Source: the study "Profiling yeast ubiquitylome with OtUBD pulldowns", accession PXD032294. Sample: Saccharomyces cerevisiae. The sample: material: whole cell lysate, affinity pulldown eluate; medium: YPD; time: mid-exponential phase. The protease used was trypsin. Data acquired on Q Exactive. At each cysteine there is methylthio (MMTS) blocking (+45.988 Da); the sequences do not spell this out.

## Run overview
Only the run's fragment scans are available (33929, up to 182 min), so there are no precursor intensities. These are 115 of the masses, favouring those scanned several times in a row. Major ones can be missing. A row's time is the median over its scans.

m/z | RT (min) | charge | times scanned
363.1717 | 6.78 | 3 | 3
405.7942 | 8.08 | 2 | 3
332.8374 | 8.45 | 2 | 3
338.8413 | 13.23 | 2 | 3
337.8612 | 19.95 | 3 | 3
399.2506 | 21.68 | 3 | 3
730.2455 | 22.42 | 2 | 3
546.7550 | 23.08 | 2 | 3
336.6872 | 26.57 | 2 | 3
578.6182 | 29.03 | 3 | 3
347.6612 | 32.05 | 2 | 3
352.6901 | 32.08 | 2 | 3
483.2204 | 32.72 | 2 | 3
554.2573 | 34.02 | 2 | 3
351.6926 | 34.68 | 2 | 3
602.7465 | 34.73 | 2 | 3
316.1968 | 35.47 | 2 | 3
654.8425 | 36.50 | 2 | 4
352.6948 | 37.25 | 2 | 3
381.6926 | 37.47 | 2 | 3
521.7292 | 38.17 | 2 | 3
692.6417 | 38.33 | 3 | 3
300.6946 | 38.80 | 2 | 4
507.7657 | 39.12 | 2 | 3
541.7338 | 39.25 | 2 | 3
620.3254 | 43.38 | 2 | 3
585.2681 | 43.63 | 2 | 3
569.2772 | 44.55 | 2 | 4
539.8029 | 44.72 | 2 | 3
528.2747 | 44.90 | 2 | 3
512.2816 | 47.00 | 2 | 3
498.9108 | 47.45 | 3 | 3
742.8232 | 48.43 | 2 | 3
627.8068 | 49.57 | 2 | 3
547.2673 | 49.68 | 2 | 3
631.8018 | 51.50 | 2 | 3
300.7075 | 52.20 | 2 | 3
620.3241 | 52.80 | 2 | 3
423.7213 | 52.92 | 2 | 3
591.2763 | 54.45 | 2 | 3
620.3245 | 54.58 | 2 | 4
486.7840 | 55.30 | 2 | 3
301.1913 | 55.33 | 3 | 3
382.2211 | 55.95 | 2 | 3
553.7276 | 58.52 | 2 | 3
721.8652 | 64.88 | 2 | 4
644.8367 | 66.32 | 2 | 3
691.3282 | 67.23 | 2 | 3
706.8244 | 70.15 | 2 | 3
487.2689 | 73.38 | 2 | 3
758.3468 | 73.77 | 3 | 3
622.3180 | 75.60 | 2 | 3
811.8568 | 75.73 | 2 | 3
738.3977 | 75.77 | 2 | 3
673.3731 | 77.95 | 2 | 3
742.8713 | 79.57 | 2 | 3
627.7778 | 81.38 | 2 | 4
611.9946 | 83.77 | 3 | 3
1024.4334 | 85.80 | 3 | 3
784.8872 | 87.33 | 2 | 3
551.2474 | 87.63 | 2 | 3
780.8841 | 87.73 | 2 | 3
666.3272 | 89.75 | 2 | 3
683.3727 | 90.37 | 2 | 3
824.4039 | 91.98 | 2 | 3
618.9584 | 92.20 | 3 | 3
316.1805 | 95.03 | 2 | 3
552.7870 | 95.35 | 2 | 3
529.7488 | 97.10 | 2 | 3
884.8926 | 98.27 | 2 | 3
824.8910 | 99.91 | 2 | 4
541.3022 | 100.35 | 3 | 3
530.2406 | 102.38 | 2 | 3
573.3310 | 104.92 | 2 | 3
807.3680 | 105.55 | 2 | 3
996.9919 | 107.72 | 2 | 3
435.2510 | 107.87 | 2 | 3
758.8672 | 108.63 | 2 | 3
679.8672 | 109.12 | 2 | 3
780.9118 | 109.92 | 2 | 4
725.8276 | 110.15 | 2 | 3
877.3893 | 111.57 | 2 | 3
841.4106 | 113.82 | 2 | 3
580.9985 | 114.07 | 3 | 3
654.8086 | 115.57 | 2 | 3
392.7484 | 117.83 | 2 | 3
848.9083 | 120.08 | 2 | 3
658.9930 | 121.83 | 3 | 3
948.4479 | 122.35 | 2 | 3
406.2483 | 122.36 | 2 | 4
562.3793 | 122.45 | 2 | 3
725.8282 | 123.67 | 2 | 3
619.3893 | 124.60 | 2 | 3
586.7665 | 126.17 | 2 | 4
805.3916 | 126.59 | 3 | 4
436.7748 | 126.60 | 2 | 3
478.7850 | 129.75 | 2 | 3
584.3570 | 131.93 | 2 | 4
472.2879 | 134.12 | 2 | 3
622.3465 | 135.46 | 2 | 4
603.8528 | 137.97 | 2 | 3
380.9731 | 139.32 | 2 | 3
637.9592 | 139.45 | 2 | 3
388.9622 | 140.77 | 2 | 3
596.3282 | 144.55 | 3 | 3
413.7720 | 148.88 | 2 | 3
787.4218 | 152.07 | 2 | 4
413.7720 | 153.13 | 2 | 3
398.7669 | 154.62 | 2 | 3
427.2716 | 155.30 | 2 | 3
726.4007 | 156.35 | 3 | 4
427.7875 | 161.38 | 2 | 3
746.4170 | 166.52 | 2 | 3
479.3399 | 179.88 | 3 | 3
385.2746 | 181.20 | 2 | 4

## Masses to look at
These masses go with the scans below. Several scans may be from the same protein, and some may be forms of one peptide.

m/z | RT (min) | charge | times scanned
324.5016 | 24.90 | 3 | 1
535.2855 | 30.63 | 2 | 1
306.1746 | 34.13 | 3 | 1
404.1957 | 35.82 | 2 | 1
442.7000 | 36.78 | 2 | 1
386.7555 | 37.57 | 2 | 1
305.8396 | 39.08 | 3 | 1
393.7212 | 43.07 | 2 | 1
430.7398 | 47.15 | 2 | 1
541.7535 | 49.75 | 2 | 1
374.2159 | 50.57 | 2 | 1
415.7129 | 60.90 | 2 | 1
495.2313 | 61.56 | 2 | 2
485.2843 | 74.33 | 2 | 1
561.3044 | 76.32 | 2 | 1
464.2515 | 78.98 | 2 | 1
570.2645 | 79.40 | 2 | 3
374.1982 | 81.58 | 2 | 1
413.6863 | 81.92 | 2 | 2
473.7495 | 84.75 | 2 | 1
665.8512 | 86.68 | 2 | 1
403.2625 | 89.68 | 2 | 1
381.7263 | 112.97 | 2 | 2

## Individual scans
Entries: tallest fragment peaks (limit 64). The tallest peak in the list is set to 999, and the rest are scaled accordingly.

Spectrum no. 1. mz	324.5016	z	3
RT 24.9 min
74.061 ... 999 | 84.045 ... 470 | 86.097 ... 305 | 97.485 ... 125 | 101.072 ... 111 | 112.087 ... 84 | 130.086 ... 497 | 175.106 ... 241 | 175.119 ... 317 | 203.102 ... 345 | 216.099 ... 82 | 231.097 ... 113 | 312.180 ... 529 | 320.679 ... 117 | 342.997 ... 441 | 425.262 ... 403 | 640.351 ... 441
Identified fragments: 74.061 a1, 312.180 y2, 84.045 Imm-E-H2O, 640.351 y5, 425.262 y3, 203.102 b2, 175.119 y1, 86.097 Imm-L/I, 175.106 a2, 320.679 y5++, 231.097 internal TE, 101.072 Imm-Q, 112.087 Imm-R-NH3, 216.099 internal SQ
Top candidate: TTESQLHR
Assignment confidence: firm
Source protein: Phospho-2-dehydro-3-deoxyheptonate aldolase, tyrosine-inhibited (ARO4, P32449) (or a close relative)

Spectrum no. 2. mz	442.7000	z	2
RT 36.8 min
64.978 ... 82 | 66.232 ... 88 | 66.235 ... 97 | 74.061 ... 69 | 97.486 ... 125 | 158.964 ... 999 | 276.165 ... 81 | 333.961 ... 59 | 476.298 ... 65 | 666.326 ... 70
Identified fragments: 276.165 y2, 666.326 y5, 74.061 Imm-T
Top candidate: M[Oxidation]ANFETR
Assignment confidence: fair
Source protein: Bud neck protein 5 (BNI5, P53890), if the peptide is right

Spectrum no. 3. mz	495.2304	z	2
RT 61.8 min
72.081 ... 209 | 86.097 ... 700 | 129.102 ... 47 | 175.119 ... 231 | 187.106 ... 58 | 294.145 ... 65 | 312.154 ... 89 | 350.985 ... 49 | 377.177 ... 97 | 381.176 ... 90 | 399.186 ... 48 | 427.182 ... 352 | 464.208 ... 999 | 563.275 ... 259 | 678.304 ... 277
Identified fragments: 464.208 y4, 86.097 Imm-L/I, 427.182 b4, 678.304 y6, 563.275 y5, 175.119 y1, 72.081 Imm-V, 377.177 y3, 312.154 b3, 294.145 b3-H2O, 187.106 internal VS, 399.186 a4
Top candidate: [Gln->pyro-Glu]-QSLDVSSDR
Assignment confidence: firm
Source protein: Large ribosomal subunit protein uL24B (RPL26B, P53221) (or a close relative)

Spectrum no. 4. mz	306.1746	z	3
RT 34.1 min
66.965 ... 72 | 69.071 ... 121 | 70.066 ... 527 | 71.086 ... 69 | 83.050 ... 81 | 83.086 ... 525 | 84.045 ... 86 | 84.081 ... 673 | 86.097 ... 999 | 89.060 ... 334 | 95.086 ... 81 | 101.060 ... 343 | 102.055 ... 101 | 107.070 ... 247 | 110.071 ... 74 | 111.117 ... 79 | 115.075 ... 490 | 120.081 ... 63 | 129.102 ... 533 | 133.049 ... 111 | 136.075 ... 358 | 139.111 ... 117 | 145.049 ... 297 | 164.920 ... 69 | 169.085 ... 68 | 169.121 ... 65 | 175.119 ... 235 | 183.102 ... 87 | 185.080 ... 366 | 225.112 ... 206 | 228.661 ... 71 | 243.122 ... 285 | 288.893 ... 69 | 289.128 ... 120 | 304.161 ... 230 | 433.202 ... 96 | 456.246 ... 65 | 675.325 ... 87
Identified fragments: 86.097 Imm-L/I, 84.081 Imm-K-NH3, 175.119 y1, 304.161 y2, 102.055 Imm-E, 433.202 y3, 675.325 y5, 84.045 Imm-E-H2O
Top candidate: KLIEEER
Assignment confidence: good
Source protein: ADP-ribosylation factor-binding protein GGA1 (GGA1, Q06336)

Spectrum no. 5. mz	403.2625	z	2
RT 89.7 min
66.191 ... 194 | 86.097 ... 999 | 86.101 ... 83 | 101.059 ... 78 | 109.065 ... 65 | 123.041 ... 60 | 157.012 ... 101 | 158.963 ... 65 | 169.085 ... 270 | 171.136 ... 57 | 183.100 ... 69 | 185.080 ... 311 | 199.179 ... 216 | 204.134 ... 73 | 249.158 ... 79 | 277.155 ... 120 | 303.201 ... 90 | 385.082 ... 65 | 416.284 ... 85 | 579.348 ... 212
Identified fragments: 86.097 Imm-L/I, 199.179 a2, 579.348 y5, 277.155 internal LY, 303.201 y3, 416.284 y4, 249.158 internal LY-CO, 204.134 y2
Top candidate: ILYLVGK
Assignment confidence: firm
Source protein: Coronin-like protein (CRN1, Q06440)

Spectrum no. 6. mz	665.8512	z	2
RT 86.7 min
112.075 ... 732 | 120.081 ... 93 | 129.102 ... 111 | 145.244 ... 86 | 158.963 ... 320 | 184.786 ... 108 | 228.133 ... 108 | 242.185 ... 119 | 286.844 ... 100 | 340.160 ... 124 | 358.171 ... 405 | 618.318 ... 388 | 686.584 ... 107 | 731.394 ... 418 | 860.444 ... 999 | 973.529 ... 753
Identified fragments: 860.444 y7, 731.394 y6, 358.171 internal KDN, 242.185 b2, 129.102 y1-H2O
Top candidate: KLNDEKDNNLK
Assignment confidence: good
Source protein: GID complex subunit 1 (VID30, P53076)

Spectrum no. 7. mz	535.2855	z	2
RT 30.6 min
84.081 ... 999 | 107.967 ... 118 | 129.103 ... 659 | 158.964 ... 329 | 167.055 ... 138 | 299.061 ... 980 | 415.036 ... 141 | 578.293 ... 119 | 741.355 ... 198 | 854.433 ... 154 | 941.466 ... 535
Identified fragments: 84.081 Imm-K-NH3, 941.466 y8, 741.355 y6, 854.433 y7, 578.293 y5
Top candidate: KSLYTNTSR
Assignment confidence: firm
Source protein: Large ribosomal subunit protein uL3 (RPL3, P14126)

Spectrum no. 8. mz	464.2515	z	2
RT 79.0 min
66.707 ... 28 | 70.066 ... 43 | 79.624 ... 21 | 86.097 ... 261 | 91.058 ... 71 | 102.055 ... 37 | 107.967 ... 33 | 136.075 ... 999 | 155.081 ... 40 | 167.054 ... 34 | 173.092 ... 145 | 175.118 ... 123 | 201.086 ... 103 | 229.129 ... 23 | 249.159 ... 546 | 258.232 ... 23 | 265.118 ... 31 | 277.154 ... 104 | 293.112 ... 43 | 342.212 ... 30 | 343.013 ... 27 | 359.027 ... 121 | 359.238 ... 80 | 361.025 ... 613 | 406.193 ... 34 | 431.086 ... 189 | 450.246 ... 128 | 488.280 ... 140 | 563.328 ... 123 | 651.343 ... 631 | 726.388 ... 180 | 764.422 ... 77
Identified fragments: 136.075 Imm-Y, 651.343 y5, 249.159 a2, 86.097 Imm-L/I, 488.280 y4, 175.118 y1, 277.154 b2, 359.238 y3, 764.422 y6, 293.112 internal YE, 102.055 Imm-E, 406.193 internal LYE, 265.118 internal YE-CO, 342.212 y3-NH3, 229.129 y2-NH3
Top candidate: YLYEIAR
Assignment confidence: fair
Competing matches: YIYELAR - speculative
The I/L forms fit the peaks equally well.
Source protein: Albumin (ALB, P02769, Bos taurus), a common contaminant

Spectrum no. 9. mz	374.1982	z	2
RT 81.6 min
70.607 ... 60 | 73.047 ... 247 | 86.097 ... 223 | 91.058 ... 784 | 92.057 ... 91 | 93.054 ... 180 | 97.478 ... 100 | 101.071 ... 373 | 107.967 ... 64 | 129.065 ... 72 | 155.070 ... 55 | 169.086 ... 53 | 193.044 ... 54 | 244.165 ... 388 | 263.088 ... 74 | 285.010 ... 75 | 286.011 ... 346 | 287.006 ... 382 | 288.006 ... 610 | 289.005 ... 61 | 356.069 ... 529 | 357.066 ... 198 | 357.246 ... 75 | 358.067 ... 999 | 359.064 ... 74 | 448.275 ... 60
Identified fragments: none
Top candidate: unidentified

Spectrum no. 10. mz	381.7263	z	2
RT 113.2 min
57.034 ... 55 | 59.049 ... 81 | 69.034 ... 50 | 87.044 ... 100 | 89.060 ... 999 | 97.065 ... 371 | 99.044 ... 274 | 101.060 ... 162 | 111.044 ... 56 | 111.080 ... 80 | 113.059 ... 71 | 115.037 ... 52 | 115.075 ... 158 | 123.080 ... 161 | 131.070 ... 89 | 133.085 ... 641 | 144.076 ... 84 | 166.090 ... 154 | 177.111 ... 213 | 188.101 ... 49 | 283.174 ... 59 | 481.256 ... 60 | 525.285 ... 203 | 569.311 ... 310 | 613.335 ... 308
Identified fragments: none
Top candidate: no confident match

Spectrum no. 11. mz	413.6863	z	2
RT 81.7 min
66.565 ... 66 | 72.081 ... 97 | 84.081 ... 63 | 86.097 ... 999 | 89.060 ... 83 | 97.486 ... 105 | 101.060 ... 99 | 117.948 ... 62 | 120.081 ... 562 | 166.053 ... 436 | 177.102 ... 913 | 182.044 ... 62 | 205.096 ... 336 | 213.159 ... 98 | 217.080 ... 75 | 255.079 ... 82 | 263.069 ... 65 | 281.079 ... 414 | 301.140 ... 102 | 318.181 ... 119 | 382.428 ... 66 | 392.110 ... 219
Identified fragments: 86.097 Imm-L/I, 177.102 a2, 120.081 Imm-F, 166.053 y1, 281.079 y2, 205.096 b2, 392.110 y3-H2O, 318.181 b3, 213.159 internal IV, 72.081 Imm-V, 217.080 y2-CH4SO, 263.069 y2-H2O
Top candidate: GFIVEDM[Oxidation]
Assignment confidence: firm
Source protein: Large ribosomal subunit protein uL6B (RPL9B, P51401)

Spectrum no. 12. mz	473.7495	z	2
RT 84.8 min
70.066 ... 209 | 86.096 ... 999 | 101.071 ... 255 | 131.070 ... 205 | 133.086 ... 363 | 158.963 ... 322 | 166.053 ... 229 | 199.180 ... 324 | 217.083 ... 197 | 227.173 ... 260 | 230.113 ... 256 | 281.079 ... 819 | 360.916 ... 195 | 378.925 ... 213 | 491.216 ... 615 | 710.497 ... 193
Identified fragments: 86.096 Imm-L/I, 281.079 y2, 491.216 y4, 199.180 a2, 227.173 b2, 230.113 internal QT, 101.071 Imm-Q, 166.053 y1, 70.066 Imm-P, 217.083 y2-CH4SO
Top candidate: LLQTPIDM[Oxidation]
Assignment confidence: firm
Source protein: Pyruvate decarboxylase isozyme 1 (PDC1, P06169)

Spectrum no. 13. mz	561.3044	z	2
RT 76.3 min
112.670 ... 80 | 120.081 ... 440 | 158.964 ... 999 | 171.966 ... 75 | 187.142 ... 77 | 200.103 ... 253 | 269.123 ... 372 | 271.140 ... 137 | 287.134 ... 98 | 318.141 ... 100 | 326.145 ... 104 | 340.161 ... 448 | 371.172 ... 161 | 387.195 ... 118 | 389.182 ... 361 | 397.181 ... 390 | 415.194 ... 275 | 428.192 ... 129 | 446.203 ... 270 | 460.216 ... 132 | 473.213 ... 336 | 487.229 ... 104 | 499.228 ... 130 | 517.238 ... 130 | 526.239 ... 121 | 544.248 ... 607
Identified fragments: none
Top candidate: no reliable match

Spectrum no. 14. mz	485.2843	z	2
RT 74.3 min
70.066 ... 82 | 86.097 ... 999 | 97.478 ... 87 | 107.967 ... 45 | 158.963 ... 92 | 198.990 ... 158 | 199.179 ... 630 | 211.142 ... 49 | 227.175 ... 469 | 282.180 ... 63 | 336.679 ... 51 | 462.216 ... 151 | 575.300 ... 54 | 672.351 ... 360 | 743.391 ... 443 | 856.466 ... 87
Identified fragments: 86.097 Imm-L/I, 199.179 a2, 227.175 b2, 743.391 y7, 672.351 y6, 462.216 y4, 856.466 y8, 70.066 Imm-P, 282.180 internal LAP, 575.300 y5, 336.679 y6++, 211.142 internal PL
Top candidate: ILAPLAEDK
Assignment confidence: firm
Source protein: Aspartate-semialdehyde dehydrogenase (HOM2, P13663)

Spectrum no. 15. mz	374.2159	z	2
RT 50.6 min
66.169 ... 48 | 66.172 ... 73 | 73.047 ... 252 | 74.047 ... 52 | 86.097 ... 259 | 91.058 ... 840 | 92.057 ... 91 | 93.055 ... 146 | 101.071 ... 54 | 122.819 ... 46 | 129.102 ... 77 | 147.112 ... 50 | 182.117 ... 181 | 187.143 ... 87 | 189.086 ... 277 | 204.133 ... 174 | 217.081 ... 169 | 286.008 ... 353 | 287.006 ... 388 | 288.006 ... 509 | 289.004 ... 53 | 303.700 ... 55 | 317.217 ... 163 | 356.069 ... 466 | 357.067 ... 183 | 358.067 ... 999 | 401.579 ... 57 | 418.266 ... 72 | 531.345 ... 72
Identified fragments: 189.086 a2, 86.097 Imm-L/I, 204.133 y2, 217.081 b2, 317.217 y3, 129.102 y1-H2O, 531.345 y5, 418.266 y4, 147.112 y1
Top candidate: SEITLGK
Assignment confidence: firm
Source protein: Pyruvate decarboxylase isozyme 1 (PDC1, P06169) (or a close relative)

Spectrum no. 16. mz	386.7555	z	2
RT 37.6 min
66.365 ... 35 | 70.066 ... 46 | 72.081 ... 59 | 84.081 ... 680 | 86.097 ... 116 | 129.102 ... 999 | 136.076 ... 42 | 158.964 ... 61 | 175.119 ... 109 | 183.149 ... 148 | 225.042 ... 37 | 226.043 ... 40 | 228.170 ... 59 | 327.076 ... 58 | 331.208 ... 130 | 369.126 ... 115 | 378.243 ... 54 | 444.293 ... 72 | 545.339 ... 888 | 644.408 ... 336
Identified fragments: 545.339 y5, 84.081 Imm-K-NH3, 644.408 y6, 331.208 y3, 86.097 Imm-L/I, 175.119 y1, 444.293 y4, 72.081 Imm-V, 228.170 b2, 378.243 parent-NH3++
Top candidate: KVTIVGR
Assignment confidence: firm
Source protein: Homoserine dehydrogenase (HOM6, P31116)

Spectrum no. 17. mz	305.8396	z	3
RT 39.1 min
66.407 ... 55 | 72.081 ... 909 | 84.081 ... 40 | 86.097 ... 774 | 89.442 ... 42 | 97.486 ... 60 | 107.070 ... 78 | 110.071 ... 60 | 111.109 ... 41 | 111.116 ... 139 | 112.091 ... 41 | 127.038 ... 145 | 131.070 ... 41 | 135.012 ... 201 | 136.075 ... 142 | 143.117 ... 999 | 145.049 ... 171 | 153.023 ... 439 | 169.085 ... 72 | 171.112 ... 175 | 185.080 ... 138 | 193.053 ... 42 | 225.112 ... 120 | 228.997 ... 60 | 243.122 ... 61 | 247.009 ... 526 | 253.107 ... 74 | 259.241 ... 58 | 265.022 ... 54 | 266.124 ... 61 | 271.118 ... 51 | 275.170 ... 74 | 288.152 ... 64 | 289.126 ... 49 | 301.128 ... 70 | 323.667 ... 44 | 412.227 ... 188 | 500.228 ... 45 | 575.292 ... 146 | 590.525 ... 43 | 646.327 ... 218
Identified fragments: 143.117 a2, 72.081 Imm-V, 86.097 Imm-L/I, 646.327 y5, 412.227 y3, 171.112 b2, 575.292 y4, 136.075 Imm-Y, 275.170 y2, 301.128 internal YH, 288.152 y4++, 266.124 internal HQ, 110.071 Imm-H, 323.667 y5++, 84.081 Imm-K-NH3
Top candidate: GLVAYHQK
Assignment confidence: firm
Source protein: Small ribosomal subunit protein uS9A (RPS16A, P0CX51)

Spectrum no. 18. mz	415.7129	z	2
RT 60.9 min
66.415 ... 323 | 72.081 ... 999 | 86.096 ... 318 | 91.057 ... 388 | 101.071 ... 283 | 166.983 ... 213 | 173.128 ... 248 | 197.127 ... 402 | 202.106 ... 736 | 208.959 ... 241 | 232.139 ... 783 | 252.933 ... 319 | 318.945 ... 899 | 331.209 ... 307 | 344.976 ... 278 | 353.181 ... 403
Identified fragments: 72.081 Imm-V, 232.139 y2, 353.181 b3, 197.127 a2, 86.096 Imm-L/I, 331.209 y3, 101.071 Imm-Q
Top candidate: [Gln->pyro-Glu]-QLQM[Oxidation]VGR
Assignment confidence: good
Source protein: Repressible acid phosphatase (PHO5, P00635)

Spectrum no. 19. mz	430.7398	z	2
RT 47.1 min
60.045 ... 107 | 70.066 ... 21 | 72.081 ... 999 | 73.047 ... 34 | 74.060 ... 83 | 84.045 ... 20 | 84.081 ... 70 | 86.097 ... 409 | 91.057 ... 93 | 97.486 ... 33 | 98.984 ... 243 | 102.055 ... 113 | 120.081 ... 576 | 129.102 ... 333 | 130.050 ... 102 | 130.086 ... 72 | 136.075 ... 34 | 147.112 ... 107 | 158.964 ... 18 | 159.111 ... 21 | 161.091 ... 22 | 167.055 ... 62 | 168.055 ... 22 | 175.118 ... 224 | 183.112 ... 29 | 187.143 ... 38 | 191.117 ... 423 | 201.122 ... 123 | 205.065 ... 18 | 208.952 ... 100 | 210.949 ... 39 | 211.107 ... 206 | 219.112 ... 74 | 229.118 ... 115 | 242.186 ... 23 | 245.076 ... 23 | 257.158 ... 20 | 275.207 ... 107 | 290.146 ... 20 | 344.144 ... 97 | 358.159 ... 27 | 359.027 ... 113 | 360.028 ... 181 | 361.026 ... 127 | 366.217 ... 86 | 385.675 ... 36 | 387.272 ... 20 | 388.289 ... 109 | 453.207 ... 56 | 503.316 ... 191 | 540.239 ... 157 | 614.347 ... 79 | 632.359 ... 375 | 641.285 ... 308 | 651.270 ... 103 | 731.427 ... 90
Identified fragments: 72.081 Imm-V, 86.097 Imm-L/I, 632.359 y5, 129.102 y1-H2O, 211.107 b2-H2O, 503.316 y4, 201.122 a2, 229.118 b2, 102.055 a1, 388.289 y3, 275.207 y2, 60.045 Imm-S, 147.112 y1, 130.050 b1, 344.144 internal VED, 731.427 y6, 366.217 y6++, 614.347 y5-H2O, 130.086 y1-NH3, 84.081 Imm-K-NH3, 358.159 b3, 245.076 internal ED, 242.186 internal IK, 84.045 Imm-E-H2O
Top candidate: [Acetyl]-SVEDIKK
Assignment confidence: good
Competing matches: [Acetyl]-SVEDLKK - speculative
The I/L forms fit the peaks equally well.
Source protein: Glycine--tRNA ligase 1, mitochondrial (GRS1, P38088) (or a close relative)

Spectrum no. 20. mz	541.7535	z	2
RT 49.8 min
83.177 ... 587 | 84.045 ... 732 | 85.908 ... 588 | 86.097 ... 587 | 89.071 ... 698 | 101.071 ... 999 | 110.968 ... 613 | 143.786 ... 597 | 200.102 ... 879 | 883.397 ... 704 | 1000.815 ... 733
Identified fragments: none
Top candidate: unassigned

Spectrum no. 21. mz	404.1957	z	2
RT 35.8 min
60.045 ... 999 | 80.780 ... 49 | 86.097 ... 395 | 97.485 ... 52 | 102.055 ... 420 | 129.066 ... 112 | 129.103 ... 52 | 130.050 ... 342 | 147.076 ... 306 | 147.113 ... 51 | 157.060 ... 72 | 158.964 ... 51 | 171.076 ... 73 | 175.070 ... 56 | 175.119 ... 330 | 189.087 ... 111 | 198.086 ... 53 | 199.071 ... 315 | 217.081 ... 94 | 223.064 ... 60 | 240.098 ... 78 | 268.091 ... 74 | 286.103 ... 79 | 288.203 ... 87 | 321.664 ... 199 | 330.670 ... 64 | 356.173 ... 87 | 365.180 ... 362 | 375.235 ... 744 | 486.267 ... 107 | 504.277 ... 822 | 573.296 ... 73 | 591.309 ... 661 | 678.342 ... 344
Identified fragments: 60.045 Imm-S, 504.277 y4, 375.235 y3, 591.309 y5, 102.055 a1, 86.097 Imm-L/I, 678.342 y6, 130.050 b1, 175.119 y1, 199.071 b2-H2O, 147.076 internal SS-CO, 189.087 a2, 486.267 y4-H2O, 217.081 b2, 288.203 y2, 286.103 b3-H2O, 573.296 y5-H2O, 157.060 internal SS-H2O, 330.670 y6-H2O++, 175.070 internal SS
Top candidate: [Acetyl]-SSSESIR
Assignment confidence: firm
Source protein: Adenylate kinase (ADK1, P07170)

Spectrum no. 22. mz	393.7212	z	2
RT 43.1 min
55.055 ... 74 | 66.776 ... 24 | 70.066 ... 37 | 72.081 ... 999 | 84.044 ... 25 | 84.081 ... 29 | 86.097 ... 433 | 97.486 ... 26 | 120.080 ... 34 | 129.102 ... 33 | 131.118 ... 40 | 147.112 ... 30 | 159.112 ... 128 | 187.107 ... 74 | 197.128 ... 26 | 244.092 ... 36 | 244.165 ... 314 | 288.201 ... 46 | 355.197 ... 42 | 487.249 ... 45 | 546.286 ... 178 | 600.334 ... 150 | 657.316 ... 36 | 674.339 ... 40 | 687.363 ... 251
Identified fragments: 72.081 Imm-V, 86.097 Imm-L/I, 244.165 y2, 687.363 y6, 600.334 y5, 159.112 a2, 187.107 b2, 487.249 y4, 355.197 y3-H2O, 70.066 Imm-P, 244.092 internal NE, 129.102 y1-H2O, 147.112 y1, 84.081 Imm-K-NH3, 84.044 Imm-E-H2O
Top candidate: VSINEPK
Assignment confidence: firm
Source protein: Multifunctional protein URA2 (URA2, P07259)

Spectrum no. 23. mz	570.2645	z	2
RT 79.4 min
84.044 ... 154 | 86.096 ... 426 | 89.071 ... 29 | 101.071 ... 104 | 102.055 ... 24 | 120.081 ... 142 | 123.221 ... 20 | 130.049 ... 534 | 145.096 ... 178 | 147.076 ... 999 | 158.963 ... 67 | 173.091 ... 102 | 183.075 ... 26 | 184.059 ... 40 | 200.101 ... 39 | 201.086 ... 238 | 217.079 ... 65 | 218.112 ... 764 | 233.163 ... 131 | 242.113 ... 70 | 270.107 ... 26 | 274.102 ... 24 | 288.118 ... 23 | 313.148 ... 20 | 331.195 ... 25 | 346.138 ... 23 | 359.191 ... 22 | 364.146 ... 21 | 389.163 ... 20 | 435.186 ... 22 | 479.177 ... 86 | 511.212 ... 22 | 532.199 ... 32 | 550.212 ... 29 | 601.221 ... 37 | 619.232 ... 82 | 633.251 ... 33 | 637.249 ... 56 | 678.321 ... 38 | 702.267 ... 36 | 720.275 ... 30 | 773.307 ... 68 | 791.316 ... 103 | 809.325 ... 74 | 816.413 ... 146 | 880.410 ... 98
Identified fragments: 147.076 y1, 218.112 y2, 130.049 y1-NH3, 86.096 Imm-L/I, 201.086 y2-NH3, 145.096 a2, 84.044 Imm-E-H2O, 120.081 Imm-F, 101.071 Imm-Q, 791.316 b8-H2O, 173.091 b2, 479.177 internal SEFD, 809.325 b8, 242.113 b3-H2O, 217.079 internal SE, 200.101 y2-H2O, 633.251 b6-H2O, 720.275 b7-H2O, 270.107 internal ASE-H2O, 331.195 y3, 274.102 internal DSA, 102.055 Imm-E, 288.118 internal ASE, 346.138 internal SEF-H2O, 435.186 internal ASEF, 364.146 internal SEF, 389.163 b4
Top candidate: TASEFDSAIAQ
Assignment confidence: firm
Source protein: Thioredoxin-1 (TRX1, P22217)

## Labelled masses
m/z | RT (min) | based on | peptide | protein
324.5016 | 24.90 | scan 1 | TTESQLHR | ARO4 (or a close relative)
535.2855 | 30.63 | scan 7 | KSLYTNTSR | RPL3
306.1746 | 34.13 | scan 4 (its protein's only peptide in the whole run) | KLIEEER | GGA1 (rests on one peptide)
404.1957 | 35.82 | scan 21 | [Acetyl]-SSSESIR | ADK1
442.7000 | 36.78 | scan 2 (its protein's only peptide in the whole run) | M[Oxidation]ANFETR (uncertain) | BNI5, if the peptide is right (rests on one peptide)
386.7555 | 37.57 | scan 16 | KVTIVGR | HOM6
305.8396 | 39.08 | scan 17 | GLVAYHQK | RPS16A
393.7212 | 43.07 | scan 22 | VSINEPK | URA2
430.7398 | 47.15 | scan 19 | [Acetyl]-SVEDIKK | GRS1 (or a close relative)
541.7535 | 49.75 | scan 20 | unknown | -
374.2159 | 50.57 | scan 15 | SEITLGK | PDC1 (or a close relative)
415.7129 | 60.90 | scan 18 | [Gln->pyro-Glu]-QLQM[Oxidation]VGR | PHO5
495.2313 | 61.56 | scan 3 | [Gln->pyro-Glu]-QSLDVSSDR | RPL26B (or a close relative)
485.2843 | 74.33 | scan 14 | ILAPLAEDK | HOM2
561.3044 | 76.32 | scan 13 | unknown | -
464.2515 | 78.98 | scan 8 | YLYEIAR (I or L uncertain) | ALB of Bos taurus, a contaminant
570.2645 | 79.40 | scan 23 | TASEFDSAIAQ | TRX1
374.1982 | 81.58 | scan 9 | unknown | -
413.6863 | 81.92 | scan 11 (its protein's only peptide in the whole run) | GFIVEDM[Oxidation] | RPL9B (rests on one peptide)
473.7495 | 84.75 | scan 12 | LLQTPIDM[Oxidation] | PDC1
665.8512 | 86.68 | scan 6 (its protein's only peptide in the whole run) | KLNDEKDNNLK | VID30 (rests on one peptide)
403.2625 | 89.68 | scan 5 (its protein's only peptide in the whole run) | ILYLVGK | CRN1 (rests on one peptide)
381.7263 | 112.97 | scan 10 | unknown | -

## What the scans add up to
- Scans 12 and 15: 2 peptides of Pyruvate decarboxylase isozyme 1 (PDC1, P06169). These scans cover residues 2-8 and 180-187 of its 563 residues. 1 of the peptides could also come from a close relative.